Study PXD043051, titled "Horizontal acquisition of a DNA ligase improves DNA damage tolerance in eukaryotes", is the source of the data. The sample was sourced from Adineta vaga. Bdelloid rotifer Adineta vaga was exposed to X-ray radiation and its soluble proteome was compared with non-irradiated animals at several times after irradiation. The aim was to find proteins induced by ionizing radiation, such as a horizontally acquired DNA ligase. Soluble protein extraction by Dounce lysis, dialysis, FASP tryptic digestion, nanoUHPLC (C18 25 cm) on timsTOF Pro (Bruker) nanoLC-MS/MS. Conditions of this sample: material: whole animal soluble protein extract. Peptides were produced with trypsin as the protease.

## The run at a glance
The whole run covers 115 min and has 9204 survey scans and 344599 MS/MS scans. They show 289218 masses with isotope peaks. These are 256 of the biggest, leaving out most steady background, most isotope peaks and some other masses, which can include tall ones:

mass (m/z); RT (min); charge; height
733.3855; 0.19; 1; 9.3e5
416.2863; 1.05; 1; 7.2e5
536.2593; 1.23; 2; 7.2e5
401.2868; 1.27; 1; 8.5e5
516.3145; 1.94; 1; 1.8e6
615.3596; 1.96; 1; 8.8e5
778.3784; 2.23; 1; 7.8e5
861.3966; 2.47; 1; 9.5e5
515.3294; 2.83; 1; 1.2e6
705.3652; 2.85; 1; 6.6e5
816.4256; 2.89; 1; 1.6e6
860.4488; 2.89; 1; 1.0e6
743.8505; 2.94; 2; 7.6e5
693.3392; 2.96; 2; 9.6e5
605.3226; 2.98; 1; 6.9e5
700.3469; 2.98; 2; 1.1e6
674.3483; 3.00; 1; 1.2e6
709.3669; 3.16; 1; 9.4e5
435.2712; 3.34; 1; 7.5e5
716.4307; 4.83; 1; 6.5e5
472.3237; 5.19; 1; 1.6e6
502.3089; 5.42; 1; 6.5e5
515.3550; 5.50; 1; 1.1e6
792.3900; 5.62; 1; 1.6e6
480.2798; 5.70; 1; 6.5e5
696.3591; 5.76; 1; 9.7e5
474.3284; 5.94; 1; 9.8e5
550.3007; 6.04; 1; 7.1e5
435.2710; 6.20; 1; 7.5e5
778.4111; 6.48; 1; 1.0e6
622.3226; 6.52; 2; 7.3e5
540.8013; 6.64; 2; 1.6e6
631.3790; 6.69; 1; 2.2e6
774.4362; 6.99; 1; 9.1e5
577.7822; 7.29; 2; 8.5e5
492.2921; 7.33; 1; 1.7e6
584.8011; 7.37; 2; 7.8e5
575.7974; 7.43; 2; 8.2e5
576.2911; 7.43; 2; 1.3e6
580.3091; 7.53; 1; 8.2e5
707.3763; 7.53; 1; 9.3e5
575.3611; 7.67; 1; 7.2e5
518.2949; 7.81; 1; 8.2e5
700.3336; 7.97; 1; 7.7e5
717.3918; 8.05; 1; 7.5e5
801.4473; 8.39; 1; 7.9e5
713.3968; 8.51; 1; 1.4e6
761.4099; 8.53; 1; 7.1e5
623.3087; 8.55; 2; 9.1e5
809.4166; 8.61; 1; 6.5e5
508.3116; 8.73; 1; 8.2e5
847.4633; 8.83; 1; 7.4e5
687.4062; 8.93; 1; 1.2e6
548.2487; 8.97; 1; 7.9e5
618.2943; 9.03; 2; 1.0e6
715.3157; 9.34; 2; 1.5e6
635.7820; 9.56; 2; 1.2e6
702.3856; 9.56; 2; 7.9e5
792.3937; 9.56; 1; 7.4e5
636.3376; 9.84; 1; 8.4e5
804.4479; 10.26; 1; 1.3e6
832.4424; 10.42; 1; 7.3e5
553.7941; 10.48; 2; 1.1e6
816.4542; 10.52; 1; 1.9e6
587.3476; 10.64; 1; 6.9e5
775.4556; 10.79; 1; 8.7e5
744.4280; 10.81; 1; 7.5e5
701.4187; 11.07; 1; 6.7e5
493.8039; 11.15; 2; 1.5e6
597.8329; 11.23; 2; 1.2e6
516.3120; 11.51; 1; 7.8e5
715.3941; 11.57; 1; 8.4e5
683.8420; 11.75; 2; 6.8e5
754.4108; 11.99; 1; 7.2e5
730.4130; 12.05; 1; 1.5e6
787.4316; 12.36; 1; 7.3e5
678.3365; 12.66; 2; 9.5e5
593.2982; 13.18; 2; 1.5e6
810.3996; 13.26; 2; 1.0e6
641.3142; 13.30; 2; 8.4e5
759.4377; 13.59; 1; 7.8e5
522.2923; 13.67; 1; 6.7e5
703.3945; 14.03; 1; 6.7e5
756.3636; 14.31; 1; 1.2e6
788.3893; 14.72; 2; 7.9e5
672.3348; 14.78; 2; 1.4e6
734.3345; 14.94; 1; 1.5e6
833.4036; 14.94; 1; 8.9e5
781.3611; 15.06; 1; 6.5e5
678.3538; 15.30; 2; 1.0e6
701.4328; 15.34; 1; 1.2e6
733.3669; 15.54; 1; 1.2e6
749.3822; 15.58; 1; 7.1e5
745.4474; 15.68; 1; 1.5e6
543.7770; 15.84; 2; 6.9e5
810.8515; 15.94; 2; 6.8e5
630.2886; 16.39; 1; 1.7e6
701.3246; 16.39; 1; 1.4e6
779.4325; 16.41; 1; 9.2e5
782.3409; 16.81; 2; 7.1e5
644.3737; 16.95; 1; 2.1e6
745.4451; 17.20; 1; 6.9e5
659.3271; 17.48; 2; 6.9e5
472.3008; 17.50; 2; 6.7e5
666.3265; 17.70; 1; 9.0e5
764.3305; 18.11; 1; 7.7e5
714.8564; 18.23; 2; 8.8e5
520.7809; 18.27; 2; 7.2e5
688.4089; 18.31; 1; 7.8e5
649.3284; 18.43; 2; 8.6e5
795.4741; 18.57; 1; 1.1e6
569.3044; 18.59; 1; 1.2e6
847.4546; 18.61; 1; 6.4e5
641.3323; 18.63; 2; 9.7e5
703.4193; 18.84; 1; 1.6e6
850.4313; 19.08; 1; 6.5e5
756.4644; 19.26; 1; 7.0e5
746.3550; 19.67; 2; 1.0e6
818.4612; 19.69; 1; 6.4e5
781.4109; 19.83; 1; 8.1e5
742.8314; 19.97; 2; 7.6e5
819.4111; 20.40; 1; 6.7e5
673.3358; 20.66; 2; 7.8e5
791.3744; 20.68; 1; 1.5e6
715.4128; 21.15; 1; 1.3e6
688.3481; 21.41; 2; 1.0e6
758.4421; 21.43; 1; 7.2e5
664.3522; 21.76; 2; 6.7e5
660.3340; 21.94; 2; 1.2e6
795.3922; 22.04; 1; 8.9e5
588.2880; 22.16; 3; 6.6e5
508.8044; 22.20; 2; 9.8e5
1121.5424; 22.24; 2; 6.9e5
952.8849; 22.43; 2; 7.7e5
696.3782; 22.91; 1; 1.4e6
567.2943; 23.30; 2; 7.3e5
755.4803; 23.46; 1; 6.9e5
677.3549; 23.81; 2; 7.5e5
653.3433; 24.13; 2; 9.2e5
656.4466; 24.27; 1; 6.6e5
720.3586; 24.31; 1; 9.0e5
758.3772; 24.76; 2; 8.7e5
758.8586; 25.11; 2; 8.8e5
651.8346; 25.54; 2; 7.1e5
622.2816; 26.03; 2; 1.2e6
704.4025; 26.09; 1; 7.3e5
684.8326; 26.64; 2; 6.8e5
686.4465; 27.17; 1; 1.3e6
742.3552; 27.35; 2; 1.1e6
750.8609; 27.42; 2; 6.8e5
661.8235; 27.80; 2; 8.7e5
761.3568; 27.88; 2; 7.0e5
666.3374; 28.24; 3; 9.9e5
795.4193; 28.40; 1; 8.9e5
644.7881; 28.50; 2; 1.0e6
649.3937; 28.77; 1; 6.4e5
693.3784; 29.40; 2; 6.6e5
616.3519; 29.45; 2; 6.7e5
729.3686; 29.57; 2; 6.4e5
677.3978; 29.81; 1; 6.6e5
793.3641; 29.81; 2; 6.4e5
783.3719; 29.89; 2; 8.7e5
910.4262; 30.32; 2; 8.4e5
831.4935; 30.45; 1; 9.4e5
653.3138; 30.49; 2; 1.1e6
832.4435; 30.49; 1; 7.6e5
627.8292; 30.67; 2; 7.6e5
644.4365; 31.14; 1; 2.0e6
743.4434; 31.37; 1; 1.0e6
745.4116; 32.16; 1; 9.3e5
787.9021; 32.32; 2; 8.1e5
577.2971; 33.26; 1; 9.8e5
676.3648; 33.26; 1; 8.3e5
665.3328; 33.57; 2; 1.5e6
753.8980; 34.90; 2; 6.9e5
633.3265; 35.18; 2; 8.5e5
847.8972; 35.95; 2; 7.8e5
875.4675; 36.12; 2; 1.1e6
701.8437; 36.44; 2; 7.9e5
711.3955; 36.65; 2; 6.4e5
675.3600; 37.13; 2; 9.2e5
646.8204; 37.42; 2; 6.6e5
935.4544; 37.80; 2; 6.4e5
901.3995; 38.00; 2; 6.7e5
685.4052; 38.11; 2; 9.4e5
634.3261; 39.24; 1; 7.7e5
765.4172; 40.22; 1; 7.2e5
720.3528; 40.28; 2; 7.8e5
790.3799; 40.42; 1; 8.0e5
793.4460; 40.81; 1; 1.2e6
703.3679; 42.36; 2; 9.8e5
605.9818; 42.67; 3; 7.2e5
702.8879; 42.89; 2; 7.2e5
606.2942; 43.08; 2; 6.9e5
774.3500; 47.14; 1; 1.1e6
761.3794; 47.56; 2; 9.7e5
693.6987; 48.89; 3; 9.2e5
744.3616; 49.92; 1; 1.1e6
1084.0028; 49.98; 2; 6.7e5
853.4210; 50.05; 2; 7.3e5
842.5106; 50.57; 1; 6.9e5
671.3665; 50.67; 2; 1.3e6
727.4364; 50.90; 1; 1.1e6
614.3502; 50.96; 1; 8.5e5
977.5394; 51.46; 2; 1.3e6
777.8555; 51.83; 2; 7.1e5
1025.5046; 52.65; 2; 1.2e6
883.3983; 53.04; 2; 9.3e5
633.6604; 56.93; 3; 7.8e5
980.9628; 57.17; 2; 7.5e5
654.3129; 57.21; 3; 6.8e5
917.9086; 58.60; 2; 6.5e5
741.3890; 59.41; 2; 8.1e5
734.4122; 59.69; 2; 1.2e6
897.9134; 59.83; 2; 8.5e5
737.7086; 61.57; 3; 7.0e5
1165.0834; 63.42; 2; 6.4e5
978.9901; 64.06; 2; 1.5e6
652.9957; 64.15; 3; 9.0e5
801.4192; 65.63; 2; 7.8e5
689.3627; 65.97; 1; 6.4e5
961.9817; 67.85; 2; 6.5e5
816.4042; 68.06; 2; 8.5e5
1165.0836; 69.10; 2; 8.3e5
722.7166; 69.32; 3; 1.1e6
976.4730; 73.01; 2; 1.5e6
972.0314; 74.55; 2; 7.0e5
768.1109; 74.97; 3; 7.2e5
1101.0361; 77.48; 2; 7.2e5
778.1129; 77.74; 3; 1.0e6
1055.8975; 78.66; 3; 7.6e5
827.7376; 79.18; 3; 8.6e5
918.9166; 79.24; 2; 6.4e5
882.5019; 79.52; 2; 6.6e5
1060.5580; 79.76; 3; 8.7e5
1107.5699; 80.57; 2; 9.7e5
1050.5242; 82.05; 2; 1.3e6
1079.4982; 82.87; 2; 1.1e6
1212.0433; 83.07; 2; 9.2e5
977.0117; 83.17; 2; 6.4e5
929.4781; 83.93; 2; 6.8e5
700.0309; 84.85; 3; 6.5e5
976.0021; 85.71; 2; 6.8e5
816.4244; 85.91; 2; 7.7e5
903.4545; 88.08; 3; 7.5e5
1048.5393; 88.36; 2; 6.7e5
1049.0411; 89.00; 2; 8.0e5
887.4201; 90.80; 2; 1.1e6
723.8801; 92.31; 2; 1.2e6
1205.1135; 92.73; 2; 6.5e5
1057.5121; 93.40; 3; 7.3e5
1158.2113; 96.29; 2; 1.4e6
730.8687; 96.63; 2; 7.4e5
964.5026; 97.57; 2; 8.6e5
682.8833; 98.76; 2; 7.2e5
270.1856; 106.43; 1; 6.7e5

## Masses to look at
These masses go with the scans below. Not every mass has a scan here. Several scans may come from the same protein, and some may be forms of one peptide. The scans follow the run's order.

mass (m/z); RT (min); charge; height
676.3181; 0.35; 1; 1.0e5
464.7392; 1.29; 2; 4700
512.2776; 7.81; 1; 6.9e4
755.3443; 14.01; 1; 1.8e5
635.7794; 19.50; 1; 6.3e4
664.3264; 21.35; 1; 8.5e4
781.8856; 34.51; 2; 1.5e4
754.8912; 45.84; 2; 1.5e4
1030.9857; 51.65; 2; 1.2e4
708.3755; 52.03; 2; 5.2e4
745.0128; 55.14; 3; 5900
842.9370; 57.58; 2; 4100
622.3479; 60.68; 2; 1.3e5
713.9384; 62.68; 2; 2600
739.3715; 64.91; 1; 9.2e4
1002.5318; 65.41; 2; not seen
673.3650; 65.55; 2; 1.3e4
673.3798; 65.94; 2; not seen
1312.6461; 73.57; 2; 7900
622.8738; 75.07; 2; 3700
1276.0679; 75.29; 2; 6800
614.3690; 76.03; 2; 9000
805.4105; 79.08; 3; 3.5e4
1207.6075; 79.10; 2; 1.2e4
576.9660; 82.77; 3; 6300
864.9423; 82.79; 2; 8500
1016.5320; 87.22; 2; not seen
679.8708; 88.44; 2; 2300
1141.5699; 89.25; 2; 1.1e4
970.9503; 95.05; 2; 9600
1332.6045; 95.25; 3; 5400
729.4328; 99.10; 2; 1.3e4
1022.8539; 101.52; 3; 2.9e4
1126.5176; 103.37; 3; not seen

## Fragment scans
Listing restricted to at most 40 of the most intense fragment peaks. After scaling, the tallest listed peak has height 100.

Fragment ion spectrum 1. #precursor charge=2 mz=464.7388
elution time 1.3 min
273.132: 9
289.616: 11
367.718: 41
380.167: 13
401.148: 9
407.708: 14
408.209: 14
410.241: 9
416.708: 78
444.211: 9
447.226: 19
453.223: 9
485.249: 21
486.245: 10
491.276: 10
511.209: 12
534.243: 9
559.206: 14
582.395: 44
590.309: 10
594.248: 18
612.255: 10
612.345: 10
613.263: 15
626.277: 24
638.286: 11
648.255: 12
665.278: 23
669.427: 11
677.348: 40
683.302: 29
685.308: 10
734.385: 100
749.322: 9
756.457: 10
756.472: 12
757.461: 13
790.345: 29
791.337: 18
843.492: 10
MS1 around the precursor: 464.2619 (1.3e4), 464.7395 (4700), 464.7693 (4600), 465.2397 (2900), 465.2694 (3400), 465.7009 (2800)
Match: GHGQMTAVK
Reliability: 90%
Not ruled out: none found
Fragment matches:
380.167 b4
511.209 b5
594.248 b6-18
612.255 b6
665.278 b7-18
734.385 y7

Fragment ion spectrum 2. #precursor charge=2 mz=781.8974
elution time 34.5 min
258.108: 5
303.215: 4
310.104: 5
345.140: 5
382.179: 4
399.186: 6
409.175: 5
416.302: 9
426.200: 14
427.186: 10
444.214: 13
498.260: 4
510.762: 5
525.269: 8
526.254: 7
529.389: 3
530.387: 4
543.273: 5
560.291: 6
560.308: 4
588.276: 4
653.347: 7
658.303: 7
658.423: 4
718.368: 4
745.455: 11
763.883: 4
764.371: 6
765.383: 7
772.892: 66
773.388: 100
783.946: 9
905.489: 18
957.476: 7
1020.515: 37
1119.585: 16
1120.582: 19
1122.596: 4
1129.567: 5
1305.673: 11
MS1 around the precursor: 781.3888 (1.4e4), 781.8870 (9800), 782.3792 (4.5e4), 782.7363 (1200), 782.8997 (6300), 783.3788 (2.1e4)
Match: QELATDC[Carbamidomethyl]SEIIKR
Reliability: 99%
Not ruled out: none found
Fragment matches:
258.108 b2
303.215 y2
416.302 y3
510.762 y8^2
525.269 b5-18
526.254 b5-17
529.389 y4
543.273 b5
653.347 y11^2
658.303 b6
658.423 y5
745.455 y6
772.892 precursor-18^2
773.388 precursor-17^2
905.489 y7
1020.515 y8
1305.673 y11

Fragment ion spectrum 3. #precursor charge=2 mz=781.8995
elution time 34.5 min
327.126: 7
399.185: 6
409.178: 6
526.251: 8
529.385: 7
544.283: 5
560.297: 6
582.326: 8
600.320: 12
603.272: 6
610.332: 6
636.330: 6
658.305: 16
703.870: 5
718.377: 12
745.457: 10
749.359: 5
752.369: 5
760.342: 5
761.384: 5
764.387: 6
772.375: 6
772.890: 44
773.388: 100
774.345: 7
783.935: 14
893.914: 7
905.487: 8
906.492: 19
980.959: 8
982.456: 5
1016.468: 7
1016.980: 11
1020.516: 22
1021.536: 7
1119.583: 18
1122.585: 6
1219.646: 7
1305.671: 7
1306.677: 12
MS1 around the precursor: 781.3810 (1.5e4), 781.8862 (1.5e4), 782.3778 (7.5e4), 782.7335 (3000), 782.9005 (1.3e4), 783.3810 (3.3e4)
Same precursor as scan 2 and at about the same time. Shared peaks include scan 2's b6, y4, y6, y7 and y8.
Match: QELATDC[Carbamidomethyl]SEIIKR
Reliability: 90%
Not ruled out: none found
Fragment matches:
526.251 b5-17
529.385 y4
658.305 b6
745.457 y6
772.890 precursor-18^2
773.388 precursor-17^2
905.487 y7
1020.516 y8

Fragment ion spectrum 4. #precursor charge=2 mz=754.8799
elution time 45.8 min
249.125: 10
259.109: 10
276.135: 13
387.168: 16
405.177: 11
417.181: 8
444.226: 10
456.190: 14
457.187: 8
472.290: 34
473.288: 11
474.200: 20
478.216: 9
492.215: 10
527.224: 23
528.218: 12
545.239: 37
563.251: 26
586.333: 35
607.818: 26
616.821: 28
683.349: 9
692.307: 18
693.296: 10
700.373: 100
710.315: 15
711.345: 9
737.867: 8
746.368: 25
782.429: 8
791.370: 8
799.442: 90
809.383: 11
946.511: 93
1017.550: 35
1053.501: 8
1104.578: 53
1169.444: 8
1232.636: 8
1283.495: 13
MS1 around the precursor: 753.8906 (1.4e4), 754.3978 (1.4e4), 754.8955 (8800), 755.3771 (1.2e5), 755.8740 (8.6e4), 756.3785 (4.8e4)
Match: EFQSAFVNNPTVR
Reliability: 99%
Not ruled out: none found
Fragment matches:
249.125 a2
259.109 b2-18
276.135 internal FQ
387.168 b3-18
405.177 b3
472.290 y4
474.200 b4-18
492.215 b4
545.239 b5-18
563.251 b5
586.333 y5
607.818 y11-18^2
616.821 y11^2
683.349 y6-17
692.307 b6-18
693.296 b6-17
700.373 y6
710.315 b6
746.368 precursor-17^2
791.370 b7-18
799.442 y7
809.383 b7
946.511 y8
1017.550 y9
1104.578 y10
1232.636 y11

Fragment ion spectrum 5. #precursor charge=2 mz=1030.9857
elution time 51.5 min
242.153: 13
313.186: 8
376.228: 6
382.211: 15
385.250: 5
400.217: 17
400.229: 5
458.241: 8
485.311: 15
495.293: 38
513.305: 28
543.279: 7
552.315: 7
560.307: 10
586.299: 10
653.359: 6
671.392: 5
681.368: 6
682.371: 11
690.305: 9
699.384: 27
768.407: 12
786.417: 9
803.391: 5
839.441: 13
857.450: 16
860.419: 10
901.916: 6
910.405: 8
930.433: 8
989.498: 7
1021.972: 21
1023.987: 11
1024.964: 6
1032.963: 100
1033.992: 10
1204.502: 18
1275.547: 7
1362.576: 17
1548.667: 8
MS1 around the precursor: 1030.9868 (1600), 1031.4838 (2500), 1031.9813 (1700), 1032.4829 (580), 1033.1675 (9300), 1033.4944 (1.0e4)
Match: IQASIWSAGDGDGNENADIK
Reliability: 75%
Not ruled out: none of these (prob. 25%)
Fragment matches:
242.153 b2
313.186 b3
382.211 b4-18
400.217 b4
458.241 internal ASIW
485.311 a5
495.293 b5-18
513.305 b5
543.279 y5-17
560.307 y5
671.392 a6
681.368 b6-18
699.384 b6
768.407 b7-18
786.417 b7
803.391 y7
839.441 b8-18
857.450 b8
860.419 y8
910.405 y18^2
1021.972 precursor-18^2
1204.502 y12
1275.547 y13
1362.576 y14
1548.667 y15

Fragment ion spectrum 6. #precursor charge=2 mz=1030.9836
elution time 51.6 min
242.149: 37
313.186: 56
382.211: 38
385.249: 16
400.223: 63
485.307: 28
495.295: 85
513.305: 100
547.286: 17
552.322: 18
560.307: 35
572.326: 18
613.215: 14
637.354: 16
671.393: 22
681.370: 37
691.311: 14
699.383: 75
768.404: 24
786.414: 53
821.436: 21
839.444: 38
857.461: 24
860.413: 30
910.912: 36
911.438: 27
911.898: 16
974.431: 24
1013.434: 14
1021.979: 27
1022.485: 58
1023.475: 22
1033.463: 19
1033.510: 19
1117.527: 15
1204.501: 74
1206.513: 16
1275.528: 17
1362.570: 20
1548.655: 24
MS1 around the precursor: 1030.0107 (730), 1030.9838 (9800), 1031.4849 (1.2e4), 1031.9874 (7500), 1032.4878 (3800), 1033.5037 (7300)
Match: IQASIWSAGDGDGNENADIK
Reliability: 75%
Not ruled out: none of these (prob. 25%)
Fragment matches:
242.149 b2
313.186 b3
382.211 b4-18
400.223 b4
485.307 a5
495.295 b5-18
513.305 b5
560.307 y5
681.370 b6-18
699.383 b6
768.404 b7-18
786.414 b7
839.444 b8-18
857.461 b8
860.413 y8
974.431 y19^2
1021.979 precursor-18^2
1022.485 precursor-17^2
1204.501 y12
1275.528 y13
1362.570 y14
1548.655 y15

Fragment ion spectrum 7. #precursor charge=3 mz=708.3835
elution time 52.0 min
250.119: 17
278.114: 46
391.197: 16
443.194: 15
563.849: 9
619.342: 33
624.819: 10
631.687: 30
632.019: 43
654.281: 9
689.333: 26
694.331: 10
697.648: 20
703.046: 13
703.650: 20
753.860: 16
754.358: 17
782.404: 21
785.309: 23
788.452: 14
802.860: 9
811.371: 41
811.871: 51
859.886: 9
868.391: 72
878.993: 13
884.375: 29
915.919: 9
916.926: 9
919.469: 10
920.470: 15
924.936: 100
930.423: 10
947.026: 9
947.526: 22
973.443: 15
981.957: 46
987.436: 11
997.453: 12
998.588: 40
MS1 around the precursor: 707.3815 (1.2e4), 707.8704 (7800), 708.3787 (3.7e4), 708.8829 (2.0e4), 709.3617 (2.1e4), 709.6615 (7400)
Match: TEHSSDQVIKPINLEALTK
Reliability: 90%
Not ruled out: none found
Fragment matches:
563.849 y10^2
631.687 y17^3
632.019 y17^3 13C
785.309 b7
788.452 y7
884.375 b8
947.026 y17^2
997.453 b9
998.588 y9
Likely also present: YNLNDEEDLTHYGQSLSK, 3+, precursor 709.33. Ions: b2 278.114, b3 391.197, y6 619.342, y7 782.404, y8 919.469

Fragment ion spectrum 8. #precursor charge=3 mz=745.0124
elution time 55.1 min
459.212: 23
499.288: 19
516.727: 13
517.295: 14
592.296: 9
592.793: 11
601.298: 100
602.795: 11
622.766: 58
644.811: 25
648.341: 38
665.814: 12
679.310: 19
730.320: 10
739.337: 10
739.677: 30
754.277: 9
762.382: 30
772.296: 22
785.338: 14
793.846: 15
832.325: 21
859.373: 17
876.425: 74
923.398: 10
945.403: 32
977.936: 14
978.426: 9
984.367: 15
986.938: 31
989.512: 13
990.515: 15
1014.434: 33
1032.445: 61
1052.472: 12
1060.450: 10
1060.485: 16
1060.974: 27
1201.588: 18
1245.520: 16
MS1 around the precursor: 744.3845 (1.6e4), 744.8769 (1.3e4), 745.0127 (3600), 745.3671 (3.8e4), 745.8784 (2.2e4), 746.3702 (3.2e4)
Match: IFC[Carbamidomethyl]C[Carbamidomethyl]HGGLSPDLPSM[Oxidation]EQIR
Reliability: 35%
Not ruled out: none of these (prob. 65%)
Fragment matches:
516.727 b9^2
592.296 y10-18^2
592.793 y10-17^2
601.298 y10^2
622.766 b11^2
644.811 y11^2
679.310 b12^2
739.337 precursor-17^3
832.325 b7
876.425 y7
945.403 b8
977.936 y17-18^2
978.426 y17-17^2
986.938 y17^2
989.512 y8
990.515 y8 13C
1014.434 b9-18
1032.445 b9
1060.485 y18^2
1201.588 y10

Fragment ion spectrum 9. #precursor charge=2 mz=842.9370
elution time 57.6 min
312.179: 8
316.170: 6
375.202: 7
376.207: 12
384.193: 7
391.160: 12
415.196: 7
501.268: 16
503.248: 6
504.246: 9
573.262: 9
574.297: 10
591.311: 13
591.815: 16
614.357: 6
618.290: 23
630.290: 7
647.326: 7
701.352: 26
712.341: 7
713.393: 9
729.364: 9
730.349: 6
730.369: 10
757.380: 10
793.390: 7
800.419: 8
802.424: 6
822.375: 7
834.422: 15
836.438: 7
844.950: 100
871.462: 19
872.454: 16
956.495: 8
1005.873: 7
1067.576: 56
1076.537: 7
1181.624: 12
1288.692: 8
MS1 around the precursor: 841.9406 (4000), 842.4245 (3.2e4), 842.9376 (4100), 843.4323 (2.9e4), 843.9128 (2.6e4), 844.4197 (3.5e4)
Match: NLFENPVAVQFNHR
Reliability: 99%
Not ruled out: none found
Fragment matches:
312.179 y2
375.202 b3
391.160 internal FEN
504.246 b4
591.311 y10^2
591.815 y10^2 13C
618.290 b5
647.326 y11-17^2
701.352 y5
729.364 y12^2
800.419 y6
834.422 precursor-17^2
871.462 y7
1067.576 y9
1181.624 y10

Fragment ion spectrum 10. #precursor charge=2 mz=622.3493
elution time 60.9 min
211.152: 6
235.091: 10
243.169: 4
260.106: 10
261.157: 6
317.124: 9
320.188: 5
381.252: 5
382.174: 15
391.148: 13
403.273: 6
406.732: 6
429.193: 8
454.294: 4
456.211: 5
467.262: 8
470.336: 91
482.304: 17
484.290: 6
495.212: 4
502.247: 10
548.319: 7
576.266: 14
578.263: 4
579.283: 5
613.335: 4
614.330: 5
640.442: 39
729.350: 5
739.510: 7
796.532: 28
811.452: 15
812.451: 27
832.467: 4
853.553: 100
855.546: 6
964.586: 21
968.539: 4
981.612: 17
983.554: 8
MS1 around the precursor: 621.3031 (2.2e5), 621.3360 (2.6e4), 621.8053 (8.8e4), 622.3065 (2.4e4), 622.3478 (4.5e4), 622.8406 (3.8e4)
Match: MMQGGVGIPLIK
Reliability: 99%
Not ruled out: none found
Fragment matches:
235.091 a2
243.169 y2-17
260.106 internal MQ
381.252 internal GIPL
391.148 b3
470.336 y4
548.319 y11-17^2
640.442 y6
739.510 y7
796.532 y8
853.553 y9
964.586 y10-17
981.612 y10

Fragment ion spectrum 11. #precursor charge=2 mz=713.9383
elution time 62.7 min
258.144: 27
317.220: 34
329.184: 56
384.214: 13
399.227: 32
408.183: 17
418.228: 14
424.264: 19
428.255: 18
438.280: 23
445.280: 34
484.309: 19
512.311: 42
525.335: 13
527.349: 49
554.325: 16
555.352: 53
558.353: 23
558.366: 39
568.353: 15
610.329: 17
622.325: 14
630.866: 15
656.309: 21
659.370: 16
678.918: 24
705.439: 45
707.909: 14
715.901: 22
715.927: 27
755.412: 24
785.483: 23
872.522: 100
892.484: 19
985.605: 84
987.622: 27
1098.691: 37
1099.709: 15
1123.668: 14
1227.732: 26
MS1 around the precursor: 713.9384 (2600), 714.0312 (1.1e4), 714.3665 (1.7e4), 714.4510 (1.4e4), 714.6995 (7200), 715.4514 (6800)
Match: AKELLSQVLQGLK
Reliability: 99%
Not ruled out: none found
Fragment matches:
258.144 internal KE
317.220 y3
329.184 b3
428.255 y4-17
445.280 y4
555.352 b5
558.366 y5
785.483 y7
872.522 y8
985.605 y9
1098.691 y10
1227.732 y11

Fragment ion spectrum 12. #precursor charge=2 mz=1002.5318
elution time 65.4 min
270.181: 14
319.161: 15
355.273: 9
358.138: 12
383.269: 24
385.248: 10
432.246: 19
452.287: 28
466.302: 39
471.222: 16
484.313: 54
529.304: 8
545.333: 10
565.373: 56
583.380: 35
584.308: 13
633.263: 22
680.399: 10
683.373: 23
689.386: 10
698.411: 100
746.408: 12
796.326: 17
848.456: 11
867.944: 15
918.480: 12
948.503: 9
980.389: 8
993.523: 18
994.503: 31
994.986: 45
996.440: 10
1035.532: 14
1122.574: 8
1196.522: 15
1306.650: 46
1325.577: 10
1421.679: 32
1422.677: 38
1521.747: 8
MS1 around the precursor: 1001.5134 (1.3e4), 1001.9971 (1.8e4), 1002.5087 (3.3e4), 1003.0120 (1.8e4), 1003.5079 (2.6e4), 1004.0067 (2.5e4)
Match: VAVLTVDPSSSTTGGSILGDK
Reliability: 99%
Not ruled out: none found
Fragment matches:
270.181 b3
319.161 y3
355.273 a4
383.269 b4
385.248 internal AVLT
432.246 y4
466.302 b5-18
484.313 b5
545.333 y5
565.373 b6-18
583.380 b6
680.399 b7-18
689.386 y7
698.411 b7
746.408 y8
867.944 y18^2
948.503 y10
993.523 precursor-18^2
1035.532 y11
1122.574 y12
1306.650 y14
1421.679 y15
1422.677 y15 13C

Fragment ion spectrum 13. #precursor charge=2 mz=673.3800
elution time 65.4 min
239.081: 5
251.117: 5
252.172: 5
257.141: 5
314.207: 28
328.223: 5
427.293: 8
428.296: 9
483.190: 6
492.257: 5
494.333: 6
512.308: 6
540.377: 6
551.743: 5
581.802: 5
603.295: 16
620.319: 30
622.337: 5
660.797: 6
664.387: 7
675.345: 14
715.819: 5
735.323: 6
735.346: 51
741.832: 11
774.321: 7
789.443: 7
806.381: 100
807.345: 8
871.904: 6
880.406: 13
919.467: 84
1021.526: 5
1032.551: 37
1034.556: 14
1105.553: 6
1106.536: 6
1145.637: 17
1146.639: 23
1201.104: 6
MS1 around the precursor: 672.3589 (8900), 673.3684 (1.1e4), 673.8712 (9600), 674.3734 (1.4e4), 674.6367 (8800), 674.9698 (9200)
Match: TVLLLADQMVSR
Reliability: 99%
Not ruled out: none found
Fragment matches:
314.207 b3
427.293 b4
492.257 y4
540.377 b5
603.295 y5-17
620.319 y5
735.346 y6
806.381 y7
919.467 y8
1032.551 y9
1145.637 y10
1146.639 y10 13C

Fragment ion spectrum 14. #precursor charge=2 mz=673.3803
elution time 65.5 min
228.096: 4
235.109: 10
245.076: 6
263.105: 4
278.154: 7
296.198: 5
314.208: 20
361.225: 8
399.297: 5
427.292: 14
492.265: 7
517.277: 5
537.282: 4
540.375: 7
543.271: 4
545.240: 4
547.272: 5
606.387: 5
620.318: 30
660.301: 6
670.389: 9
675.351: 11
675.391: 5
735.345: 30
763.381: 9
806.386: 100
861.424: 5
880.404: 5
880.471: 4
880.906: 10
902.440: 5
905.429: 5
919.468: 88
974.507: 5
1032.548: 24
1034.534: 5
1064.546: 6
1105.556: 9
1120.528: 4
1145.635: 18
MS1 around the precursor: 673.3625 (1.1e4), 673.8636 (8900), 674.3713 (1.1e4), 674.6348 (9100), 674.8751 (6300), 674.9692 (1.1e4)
The same precursor as scan 13 and at about the same time. The peaks in common include that scan's b5, y4, y5, y6, y7, y8, y9 and y10.
Match: TVLLLADQMVSR
Reliability: 99%
Not ruled out: none found
Fragment matches:
296.198 b3-18
314.208 b3
361.225 y3
399.297 a4
427.292 b4
492.265 y4
540.375 b5
620.318 y5
735.345 y6
806.386 y7
902.440 y8-17
919.468 y8
1032.548 y9
1145.635 y10

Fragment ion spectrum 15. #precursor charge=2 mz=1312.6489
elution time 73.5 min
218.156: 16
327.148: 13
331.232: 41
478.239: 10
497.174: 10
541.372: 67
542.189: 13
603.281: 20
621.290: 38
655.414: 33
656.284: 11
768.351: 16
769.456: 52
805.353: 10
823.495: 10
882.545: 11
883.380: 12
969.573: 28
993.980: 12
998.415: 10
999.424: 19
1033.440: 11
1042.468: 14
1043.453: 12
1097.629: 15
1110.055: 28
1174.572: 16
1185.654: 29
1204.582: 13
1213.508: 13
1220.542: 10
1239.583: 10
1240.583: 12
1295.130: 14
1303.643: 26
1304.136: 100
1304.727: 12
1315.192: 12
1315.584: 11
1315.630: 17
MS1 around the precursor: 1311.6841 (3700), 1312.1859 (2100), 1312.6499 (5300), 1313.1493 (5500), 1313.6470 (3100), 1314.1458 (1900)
Match: YIESQFDDTNNLSQSINNPLIAK
Reliability: 99%
Not ruled out: none found
Fragment matches:
331.232 y3
541.372 y5
603.281 b5-18
621.290 b5
655.414 y6
768.351 b6
769.456 y7
882.545 y8
883.380 b7
969.573 y9
993.980 y18-17^2
998.415 b8
1097.629 y10
1110.055 y20^2
1174.572 y21^2
1213.508 b10
1303.643 precursor-18^2
1304.136 precursor-17^2

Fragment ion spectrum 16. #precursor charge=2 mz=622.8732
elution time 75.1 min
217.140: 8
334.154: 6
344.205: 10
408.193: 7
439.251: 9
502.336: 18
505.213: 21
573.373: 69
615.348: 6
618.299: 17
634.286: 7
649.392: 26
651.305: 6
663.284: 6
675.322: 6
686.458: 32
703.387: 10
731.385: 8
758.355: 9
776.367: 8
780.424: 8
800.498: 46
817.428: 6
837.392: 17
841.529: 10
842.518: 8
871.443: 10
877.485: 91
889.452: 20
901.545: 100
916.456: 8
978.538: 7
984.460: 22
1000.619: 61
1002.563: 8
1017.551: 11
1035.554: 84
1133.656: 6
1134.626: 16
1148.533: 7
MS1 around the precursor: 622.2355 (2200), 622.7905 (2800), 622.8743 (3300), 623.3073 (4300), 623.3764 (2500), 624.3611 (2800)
Match: VMLTNLATILR
Reliability: 99%
Not ruled out: none found
Fragment matches:
344.205 b3
502.336 y4
573.373 y5
686.458 y6
800.498 y7
901.545 y8

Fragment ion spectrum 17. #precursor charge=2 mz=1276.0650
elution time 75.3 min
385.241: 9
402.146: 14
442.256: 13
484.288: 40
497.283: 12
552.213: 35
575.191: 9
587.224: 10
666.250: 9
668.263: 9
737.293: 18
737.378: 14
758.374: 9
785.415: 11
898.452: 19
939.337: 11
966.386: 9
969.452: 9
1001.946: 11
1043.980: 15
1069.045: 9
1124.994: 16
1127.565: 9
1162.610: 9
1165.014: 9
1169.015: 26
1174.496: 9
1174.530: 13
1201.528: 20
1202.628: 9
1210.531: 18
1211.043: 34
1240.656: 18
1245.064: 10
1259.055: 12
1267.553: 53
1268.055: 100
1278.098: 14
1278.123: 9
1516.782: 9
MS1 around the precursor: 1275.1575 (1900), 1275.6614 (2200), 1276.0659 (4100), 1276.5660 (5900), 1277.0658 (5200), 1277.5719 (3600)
Match: VDLRPWMTQIEDQSDANSC[Carbamidomethyl]TAN
Reliability: 99%
Not ruled out: none found
Fragment matches:
484.288 b4
552.213 y5
666.250 y6
737.293 y7
898.452 b7
939.337 y9
1043.980 b18^2
1127.565 b9
1169.015 y20^2
1174.530 b20^2
1201.528 b21-17^2
1240.656 b10
1267.553 precursor-17^2
1268.055 precursor-17^2 13C

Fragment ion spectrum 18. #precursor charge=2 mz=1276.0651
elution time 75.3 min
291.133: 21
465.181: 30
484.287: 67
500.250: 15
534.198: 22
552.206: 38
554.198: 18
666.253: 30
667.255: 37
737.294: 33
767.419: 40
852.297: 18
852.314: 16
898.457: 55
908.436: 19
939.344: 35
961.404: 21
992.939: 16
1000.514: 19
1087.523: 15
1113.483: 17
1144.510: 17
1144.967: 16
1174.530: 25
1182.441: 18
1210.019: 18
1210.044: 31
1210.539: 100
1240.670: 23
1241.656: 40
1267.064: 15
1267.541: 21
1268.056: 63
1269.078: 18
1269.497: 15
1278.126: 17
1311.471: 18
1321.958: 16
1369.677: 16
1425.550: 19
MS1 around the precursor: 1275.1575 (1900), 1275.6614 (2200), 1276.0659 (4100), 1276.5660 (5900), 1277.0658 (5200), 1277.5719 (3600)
Same precursor as scan 17 and at about the same time. The peaks in common include scan 17's b4, b7, b10, b20^2, y5, y6, y7 and y9.
Match: VDLRPWMTQIEDQSDANSC[Carbamidomethyl]TAN
Reliability: 99%
Not ruled out: none found
Fragment matches:
465.181 y4
484.287 b4
534.198 y5-18
552.206 y5
666.253 y6
737.294 y7
767.419 b6
852.314 y8
898.457 b7
939.344 y9
1174.530 b20^2
1182.441 y11
1210.044 b21^2
1240.670 b10
1267.064 precursor-18^2
1267.541 precursor-17^2
1311.471 y12
1369.677 b11

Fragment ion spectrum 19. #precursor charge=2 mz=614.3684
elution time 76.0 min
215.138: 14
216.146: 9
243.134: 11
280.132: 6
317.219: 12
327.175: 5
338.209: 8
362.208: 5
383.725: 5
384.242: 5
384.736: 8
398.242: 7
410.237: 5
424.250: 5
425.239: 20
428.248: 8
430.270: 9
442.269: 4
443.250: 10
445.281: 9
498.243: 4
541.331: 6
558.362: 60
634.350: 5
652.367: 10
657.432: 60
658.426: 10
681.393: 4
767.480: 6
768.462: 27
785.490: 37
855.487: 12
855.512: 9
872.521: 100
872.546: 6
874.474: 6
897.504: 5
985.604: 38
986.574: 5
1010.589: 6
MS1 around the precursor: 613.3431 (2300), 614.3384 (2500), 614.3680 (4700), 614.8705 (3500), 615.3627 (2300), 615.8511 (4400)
Against scan 11, the neutral mass is about 199.14 Da lighter. Recurring here: scan 11's y3, y4, y5, y7, y8 and y9.
Match: ELLSQVLQGLK
Reliability: 99%
Not ruled out: none found
Fragment matches:
215.138 a2
243.134 b2
317.219 y3
338.209 b3-18
384.736 y7-17^2
398.242 internal VLQG
425.239 b4-18
428.248 y4-17
442.269 internal LLSQ
443.250 b4
445.281 y4
541.331 y5-17
558.362 y5
652.367 b6-18
657.432 y6
768.462 y7-17
785.490 y7
855.487 y8-17
872.521 y8
985.604 y9

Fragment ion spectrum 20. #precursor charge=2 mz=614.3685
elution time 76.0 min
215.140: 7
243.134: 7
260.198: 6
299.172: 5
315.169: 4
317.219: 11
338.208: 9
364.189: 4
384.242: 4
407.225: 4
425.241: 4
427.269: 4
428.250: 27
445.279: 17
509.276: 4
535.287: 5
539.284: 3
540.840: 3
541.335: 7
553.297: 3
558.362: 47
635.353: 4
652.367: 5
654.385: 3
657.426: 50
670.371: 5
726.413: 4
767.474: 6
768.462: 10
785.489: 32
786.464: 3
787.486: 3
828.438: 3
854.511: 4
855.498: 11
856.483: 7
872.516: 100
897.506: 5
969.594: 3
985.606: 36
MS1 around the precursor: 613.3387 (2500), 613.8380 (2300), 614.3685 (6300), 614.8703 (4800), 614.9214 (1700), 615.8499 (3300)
The same precursor as scan 19 and at about the same time. The peaks in common include scan 19's b2, y3, y4, y5, y6, y7, y8 and y9.
Match: ELLSQVLQGLK
Reliability: 99%
Not ruled out: none found
Fragment matches:
215.140 a2
243.134 b2
260.198 y2
299.172 internal LQG
315.169 internal SQV
317.219 y3
338.208 b3-18
425.241 b4-18
427.269 y4-18
428.250 y4-17
445.279 y4
540.840 y10-18^2
541.335 y5-17
553.297 b5-18
558.362 y5
652.367 b6-18
657.426 y6
670.371 b6
768.462 y7-17
785.489 y7
854.511 y8-18
855.498 y8-17
872.516 y8
985.606 y9

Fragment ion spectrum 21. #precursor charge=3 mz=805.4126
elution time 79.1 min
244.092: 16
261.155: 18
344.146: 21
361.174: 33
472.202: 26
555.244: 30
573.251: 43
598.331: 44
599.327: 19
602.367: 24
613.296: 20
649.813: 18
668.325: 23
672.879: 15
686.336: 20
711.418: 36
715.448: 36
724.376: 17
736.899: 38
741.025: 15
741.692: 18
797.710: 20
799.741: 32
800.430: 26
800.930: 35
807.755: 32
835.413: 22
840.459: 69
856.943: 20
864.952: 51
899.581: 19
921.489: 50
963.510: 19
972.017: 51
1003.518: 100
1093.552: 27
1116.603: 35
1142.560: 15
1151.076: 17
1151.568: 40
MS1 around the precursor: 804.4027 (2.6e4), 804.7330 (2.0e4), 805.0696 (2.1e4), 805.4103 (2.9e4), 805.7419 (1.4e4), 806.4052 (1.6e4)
Match: LDDQTLEQQNLLYELSHINK
Reliability: 99%
Not ruled out: none found
Fragment matches:
244.092 internal DQ
261.155 y2
344.146 b3
472.202 b4
555.244 b5-18
573.251 b5
598.331 y5
668.325 b6-18
686.336 b6
711.418 y6
799.741 precursor-17^3
800.430 y13^2
800.930 y13^2 13C
840.459 y7
864.952 y14^2
921.489 y15^2
963.510 y16-17^2
972.017 y16^2
1003.518 y8
1093.552 y18^2
1116.603 y9
1142.560 y19-17^2
1151.076 y19^2
1151.568 y19^2 13C

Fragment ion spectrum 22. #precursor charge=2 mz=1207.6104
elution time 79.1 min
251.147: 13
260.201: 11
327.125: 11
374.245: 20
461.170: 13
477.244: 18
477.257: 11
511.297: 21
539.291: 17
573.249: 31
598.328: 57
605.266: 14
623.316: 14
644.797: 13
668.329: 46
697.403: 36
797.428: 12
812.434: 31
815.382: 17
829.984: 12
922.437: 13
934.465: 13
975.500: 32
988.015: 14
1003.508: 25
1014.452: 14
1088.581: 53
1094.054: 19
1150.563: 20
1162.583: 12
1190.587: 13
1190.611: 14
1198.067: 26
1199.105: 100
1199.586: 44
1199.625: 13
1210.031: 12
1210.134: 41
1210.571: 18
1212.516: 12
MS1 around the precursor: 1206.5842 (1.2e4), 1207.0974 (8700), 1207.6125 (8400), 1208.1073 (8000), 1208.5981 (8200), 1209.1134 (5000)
Same neutral mass as scan 21, in a different charge state and at about the same time. The peaks in common include that scan's b5, y5 and y8.
Match: LDDQTLEQQNLLYELSHINK
Reliability: 90%
Not ruled out: none found
Fragment matches:
374.245 y3
511.297 y4
573.249 b5
598.328 y5
668.329 b6-18
815.382 b7
1003.508 y8
1199.105 precursor-17^2

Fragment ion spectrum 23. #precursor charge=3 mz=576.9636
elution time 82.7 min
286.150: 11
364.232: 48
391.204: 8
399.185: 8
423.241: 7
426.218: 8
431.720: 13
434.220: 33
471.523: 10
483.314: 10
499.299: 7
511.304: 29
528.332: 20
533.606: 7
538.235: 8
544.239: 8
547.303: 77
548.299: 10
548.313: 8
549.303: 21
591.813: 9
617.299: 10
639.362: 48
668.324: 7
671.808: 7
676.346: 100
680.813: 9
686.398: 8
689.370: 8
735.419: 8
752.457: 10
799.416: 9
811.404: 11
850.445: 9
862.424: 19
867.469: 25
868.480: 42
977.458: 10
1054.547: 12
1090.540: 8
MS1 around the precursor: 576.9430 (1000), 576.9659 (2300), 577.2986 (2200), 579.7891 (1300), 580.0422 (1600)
Match: LHLFQLDWELMQR
Reliability: 90%
Not ruled out: none found
Fragment matches:
286.150 y2-17
364.232 b3
431.720 y6^2
434.220 y3
511.304 b4
544.239 internal LDWE
547.303 y4
639.362 b5
676.346 y5
735.419 b6-17
752.457 b6
799.416 y12-18^2
850.445 b7-17
862.424 y6
867.469 b7
977.458 y7
1090.540 y8

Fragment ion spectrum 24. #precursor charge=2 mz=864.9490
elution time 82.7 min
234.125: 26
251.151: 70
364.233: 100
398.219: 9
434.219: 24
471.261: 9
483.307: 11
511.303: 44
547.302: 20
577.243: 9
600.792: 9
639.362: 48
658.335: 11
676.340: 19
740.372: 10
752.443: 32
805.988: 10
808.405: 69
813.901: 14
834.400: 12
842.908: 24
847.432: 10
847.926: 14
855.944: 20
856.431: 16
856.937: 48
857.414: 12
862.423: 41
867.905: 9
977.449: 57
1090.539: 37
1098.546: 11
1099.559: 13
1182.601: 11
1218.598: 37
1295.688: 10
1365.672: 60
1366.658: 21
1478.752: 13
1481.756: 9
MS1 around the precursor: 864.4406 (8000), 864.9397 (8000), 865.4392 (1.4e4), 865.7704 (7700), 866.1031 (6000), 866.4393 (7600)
Same neutral mass as scan 23, at another charge and at about the same time. The peaks in common include scan 23's b5, b6, y3, y4, y5, y6, y7 and y8.
Match: LHLFQLDWELMQR
Reliability: 99%
Not ruled out: none found
Fragment matches:
251.151 b2
364.233 b3
398.219 internal HLF
434.219 y3
483.307 a4
511.303 b4
547.302 y4
600.792 y9-18^2
639.362 b5
658.335 y5-18
676.340 y5
752.443 b6
808.405 y12^2
855.944 precursor-18^2
856.431 precursor-17^2
862.423 y6
977.449 y7
1090.539 y8
1182.601 b9
1218.598 y9
1295.688 b10
1365.672 y10
1478.752 y11

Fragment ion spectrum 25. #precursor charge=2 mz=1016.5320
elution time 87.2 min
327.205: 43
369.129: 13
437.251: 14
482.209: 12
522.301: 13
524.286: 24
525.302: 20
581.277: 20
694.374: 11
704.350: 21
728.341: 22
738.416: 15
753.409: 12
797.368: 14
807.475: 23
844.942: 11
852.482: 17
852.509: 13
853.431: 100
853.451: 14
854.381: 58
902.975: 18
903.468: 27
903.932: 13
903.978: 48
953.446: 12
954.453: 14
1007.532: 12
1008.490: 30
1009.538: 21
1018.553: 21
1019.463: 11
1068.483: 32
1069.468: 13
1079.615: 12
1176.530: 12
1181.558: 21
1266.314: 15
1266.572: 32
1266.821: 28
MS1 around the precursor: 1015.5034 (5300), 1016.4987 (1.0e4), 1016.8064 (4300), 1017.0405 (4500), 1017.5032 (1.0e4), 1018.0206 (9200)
Match: NIVPVSQLLDVGC[Carbamidomethyl]DIYAR
Reliability: 99%
Not ruled out: none found
Fragment matches:
327.205 b3
522.301 y4
525.302 internal PVSQL
738.416 b7
797.368 y6
853.431 y15^2
854.381 y7
902.975 y16^2
903.468 y16^2 13C
903.978 y16^2 13C2
953.446 y8
954.453 y8 13C
1007.532 precursor-18^2
1068.483 y9
1079.615 b10
1181.558 y10

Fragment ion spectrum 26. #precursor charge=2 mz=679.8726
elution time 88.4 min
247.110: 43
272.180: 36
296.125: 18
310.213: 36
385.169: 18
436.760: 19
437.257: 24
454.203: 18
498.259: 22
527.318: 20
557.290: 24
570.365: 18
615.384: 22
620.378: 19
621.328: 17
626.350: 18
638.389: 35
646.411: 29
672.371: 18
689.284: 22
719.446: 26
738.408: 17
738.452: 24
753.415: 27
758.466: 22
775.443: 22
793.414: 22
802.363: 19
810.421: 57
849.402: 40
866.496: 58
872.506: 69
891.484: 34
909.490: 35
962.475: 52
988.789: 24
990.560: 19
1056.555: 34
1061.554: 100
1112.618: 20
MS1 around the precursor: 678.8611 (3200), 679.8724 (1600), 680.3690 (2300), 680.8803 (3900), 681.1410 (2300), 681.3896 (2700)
Match: unknown

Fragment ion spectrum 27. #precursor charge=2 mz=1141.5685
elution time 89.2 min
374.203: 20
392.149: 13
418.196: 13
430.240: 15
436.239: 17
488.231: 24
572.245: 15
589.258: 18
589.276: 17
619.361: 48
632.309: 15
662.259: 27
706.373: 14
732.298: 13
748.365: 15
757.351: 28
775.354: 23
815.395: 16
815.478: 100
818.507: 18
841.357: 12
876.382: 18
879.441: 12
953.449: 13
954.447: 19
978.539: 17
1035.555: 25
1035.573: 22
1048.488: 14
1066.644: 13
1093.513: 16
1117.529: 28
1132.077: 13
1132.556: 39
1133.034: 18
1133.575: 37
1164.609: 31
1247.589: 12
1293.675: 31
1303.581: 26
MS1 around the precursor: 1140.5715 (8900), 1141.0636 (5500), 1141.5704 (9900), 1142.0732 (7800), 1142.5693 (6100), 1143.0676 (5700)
Match: unknown

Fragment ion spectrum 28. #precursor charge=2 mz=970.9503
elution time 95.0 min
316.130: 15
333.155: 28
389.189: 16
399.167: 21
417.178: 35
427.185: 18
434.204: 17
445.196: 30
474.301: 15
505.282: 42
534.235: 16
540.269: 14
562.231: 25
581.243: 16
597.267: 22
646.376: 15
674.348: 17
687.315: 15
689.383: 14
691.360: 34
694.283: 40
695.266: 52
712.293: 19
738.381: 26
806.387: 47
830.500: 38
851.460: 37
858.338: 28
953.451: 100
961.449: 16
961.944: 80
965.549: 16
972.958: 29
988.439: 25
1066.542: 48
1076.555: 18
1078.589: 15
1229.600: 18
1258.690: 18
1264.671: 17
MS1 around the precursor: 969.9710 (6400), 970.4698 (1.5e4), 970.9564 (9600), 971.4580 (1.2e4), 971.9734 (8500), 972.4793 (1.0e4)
Match: QGFTYDYIFDWNMLK
Reliability: 99%
Not ruled out: none found
Fragment matches:
316.130 b3-17
333.155 b3
417.178 b4-17
434.204 b4
505.282 y4
597.267 b5
691.360 y5
694.283 b6-18
695.266 b6-17
712.293 b6
806.387 y6
858.338 b7-17
953.451 y7
961.944 precursor-18^2
988.439 b8
1066.542 y8
1229.600 y9

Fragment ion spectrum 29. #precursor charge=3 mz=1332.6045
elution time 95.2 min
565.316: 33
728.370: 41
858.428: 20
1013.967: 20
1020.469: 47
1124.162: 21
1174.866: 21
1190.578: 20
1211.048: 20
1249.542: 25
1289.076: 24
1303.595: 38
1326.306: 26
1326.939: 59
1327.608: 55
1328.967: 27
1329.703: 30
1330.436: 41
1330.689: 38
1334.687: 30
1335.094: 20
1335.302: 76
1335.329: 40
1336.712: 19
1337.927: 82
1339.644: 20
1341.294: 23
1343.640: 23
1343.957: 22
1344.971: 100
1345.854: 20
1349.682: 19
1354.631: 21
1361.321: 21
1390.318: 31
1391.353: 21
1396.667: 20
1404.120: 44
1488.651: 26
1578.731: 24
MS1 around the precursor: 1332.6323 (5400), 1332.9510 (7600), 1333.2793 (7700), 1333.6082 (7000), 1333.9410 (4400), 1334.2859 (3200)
Match: VDLRPWMTQIEDQSDANSC[Carbamidomethyl]TANAMAGIYEYLNYR
Reliability: 60%
Not ruled out: none of these (prob. 40%)
Fragment matches:
565.316 y4
728.370 y5
1020.469 y7
1190.578 y9
1326.939 precursor-17^3
1488.651 b27^2

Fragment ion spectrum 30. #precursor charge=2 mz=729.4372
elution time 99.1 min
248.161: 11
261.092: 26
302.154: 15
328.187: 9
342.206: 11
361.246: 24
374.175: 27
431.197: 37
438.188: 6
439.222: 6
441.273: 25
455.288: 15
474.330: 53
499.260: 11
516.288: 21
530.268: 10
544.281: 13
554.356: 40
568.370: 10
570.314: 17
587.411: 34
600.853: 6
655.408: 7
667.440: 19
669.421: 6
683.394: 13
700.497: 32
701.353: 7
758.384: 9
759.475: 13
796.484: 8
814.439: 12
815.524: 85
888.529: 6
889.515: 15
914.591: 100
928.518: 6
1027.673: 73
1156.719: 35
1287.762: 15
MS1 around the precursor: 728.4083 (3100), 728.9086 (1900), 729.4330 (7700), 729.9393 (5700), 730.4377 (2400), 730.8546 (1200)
Match: GIMELVDLIIITK
Reliability: 99%
Not ruled out: none found
Fragment matches:
248.161 y2
261.092 internal ME
302.154 b3
328.187 internal LVD
342.206 internal ELV
361.246 y3
374.175 internal IME
431.197 b4
441.273 internal LVDL
455.288 internal DLII
474.330 y4
516.288 a5
544.281 b5
587.411 y5
700.497 y6
758.384 b7
815.524 y7
914.591 y8
1027.673 y9
1156.719 y10
1287.762 y11

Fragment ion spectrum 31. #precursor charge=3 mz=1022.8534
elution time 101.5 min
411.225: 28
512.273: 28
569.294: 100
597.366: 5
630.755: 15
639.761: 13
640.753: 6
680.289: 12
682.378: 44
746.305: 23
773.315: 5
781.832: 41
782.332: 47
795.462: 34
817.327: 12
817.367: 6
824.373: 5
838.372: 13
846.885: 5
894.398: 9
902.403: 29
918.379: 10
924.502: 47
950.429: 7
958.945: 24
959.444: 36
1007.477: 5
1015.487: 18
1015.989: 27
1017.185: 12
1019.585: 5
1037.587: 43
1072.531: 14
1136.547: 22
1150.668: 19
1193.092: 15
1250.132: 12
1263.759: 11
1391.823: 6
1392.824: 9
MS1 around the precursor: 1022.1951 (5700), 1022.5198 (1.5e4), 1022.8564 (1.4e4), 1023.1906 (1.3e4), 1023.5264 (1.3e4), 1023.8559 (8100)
Match: LMAGGISETM[Oxidation]IDSAVRAFIYEILVEHGK
Reliability: 40%
Not ruled out: LM[Oxidation]AGGISETMIDSAVRAFIYEILVEHGK (prob. 20%); none of these (prob. 40%)
Fragment matches (best match):
569.294 y5
682.378 y6
795.462 y7
924.502 y8
1017.185 precursor-17^3
1136.547 b21^2
1193.092 b22^2

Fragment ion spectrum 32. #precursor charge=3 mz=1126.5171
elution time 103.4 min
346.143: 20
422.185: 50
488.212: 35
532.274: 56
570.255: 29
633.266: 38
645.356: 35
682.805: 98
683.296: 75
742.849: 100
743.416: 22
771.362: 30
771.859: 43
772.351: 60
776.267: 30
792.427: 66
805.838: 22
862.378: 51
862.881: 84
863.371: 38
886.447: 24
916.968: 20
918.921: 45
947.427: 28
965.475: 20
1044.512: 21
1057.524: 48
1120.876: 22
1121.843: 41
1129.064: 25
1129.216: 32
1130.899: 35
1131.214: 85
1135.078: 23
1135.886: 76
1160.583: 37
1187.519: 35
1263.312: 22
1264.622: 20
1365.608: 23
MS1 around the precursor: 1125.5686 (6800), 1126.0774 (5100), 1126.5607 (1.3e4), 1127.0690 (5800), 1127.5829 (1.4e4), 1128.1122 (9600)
Match: WC[Carbamidomethyl]GAEGDYNVLVMDLLGPSLEDLFNFC[Carbamidomethyl]SR
Reliability: 60%
Not ruled out: none of these (prob. 40%)
Fragment matches:
422.185 y3
683.296 y5
742.849 y12^2
771.362 y13^2
771.859 y13^2 13C
776.267 b7
1187.519 y9

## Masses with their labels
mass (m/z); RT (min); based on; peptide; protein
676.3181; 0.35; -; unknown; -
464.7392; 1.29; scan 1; GHGQMTAVK; N-acetylmuramoyl-L-alanine amidase (A0A815FER5)
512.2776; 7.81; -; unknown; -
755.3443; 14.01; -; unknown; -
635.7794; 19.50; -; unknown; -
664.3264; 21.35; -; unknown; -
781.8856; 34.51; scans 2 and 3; QELATDC[Carbamidomethyl]SEIIKR; a variant or close relative of Protein-tyrosine sulfotransferase (A0A815DPX8)
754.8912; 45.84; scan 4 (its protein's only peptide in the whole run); EFQSAFVNNPTVR; Secretory carrier-associated membrane protein (A0A815RYE3) (rests on one peptide)
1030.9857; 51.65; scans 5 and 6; IQASIWSAGDGDGNENADIK (uncertain); -
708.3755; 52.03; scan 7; TEHSSDQVIKPINLEALTK; Protein-tyrosine sulfotransferase (A0A815DPX8)
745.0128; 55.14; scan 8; IFC[Carbamidomethyl]C[Carbamidomethyl]HGGLSPDLPSM[Oxidation]EQIR (only a guess); -
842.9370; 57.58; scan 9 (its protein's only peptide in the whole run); NLFENPVAVQFNHR; Cadherin domain-containing protein (A0A814D749) (rests on one peptide)
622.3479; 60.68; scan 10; MMQGGVGIPLIK; non-specific serine/threonine protein kinase (A0A813Q6I7)
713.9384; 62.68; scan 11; AKELLSQVLQGLK; Uncharacterized protein (A0A815DYY5)
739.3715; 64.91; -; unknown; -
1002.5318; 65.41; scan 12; VAVLTVDPSSSTTGGSILGDK; Uncharacterized protein (A0A815DYY5)
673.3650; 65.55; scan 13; TVLLLADQMVSR; non-specific serine/threonine protein kinase (A0A813Q6I7)
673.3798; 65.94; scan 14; TVLLLADQMVSR; non-specific serine/threonine protein kinase (A0A813Q6I7)
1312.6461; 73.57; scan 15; YIESQFDDTNNLSQSINNPLIAK; Protein-tyrosine sulfotransferase (A0A815DPX8)
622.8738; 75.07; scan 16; VMLTNLATILR; N-acetylmuramoyl-L-alanine amidase (A0A815FER5)
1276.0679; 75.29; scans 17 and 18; VDLRPWMTQIEDQSDANSC[Carbamidomethyl]TAN; Peptidase C1A papain C-terminal domain-containing protein (A0A815HIS5)
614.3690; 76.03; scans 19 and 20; ELLSQVLQGLK; Uncharacterized protein (A0A815DYY5)
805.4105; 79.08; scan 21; LDDQTLEQQNLLYELSHINK; Protein-tyrosine sulfotransferase (A0A815DPX8)
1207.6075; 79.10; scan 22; LDDQTLEQQNLLYELSHINK; Protein-tyrosine sulfotransferase (A0A815DPX8)
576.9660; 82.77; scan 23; LHLFQLDWELMQR; Protein-tyrosine sulfotransferase (A0A815DPX8)
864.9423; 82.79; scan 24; LHLFQLDWELMQR; Protein-tyrosine sulfotransferase (A0A815DPX8)
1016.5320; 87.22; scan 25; NIVPVSQLLDVGC[Carbamidomethyl]DIYAR; Inositol 1,4,5-trisphosphate receptor (A0A813WY40)
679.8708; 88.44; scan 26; unknown; -
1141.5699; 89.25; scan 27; unknown; -
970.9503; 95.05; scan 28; QGFTYDYIFDWNMLK; non-specific serine/threonine protein kinase (A0A813Q6I7)
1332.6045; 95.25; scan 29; VDLRPWMTQIEDQSDANSC[Carbamidomethyl]TANAMAGIYEYLNYR (uncertain); Peptidase C1A papain C-terminal domain-containing protein (A0A815HIS5), if the peptide is right
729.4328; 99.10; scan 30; GIMELVDLIIITK; Uncharacterized protein (A0A815DYY5)
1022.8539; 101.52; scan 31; LMAGGISETM[Oxidation]IDSAVRAFIYEILVEHGK (only a guess); Protein-tyrosine sulfotransferase (A0A815DPX8), if the peptide is right
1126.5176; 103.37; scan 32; WC[Carbamidomethyl]GAEGDYNVLVMDLLGPSLEDLFNFC[Carbamidomethyl]SR (uncertain); non-specific serine/threonine protein kinase (A0A813Q6I7), if the peptide is right

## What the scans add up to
- Scans 1 and 16: 2 peptides of N-acetylmuramoyl-L-alanine amidase (EDS130_LOCUS31903, A0A815FER5, Adineta ricciae). These scans cover residues 60-70 and 86-94 of its 235 residues.
- Scans 2, 3, 7, 15, 21, 22, 23 and 24: 5 peptides of Protein-tyrosine sulfotransferase (XAT740_LOCUS28782, A0A815DPX8, Adineta ricciae) or of its close relatives. Scan 31 may belong here too.
- Scans 10, 13, 14 and 28: 3 peptides of non-specific serine/threonine protein kinase (EDS130_LOCUS2903, A0A813Q6I7, Adineta ricciae). These scans cover residues 58-69, 104-115 and 280-294 of its 505 residues. Scan 32 may belong here too.
- Scans 11, 12, 19, 20 and 30: 4 peptides of Uncharacterized protein (EDS130_LOCUS30549, A0A815DYY5, Adineta ricciae). These scans cover residues 52-64, 107-127 and 211-223 of its 356 residues.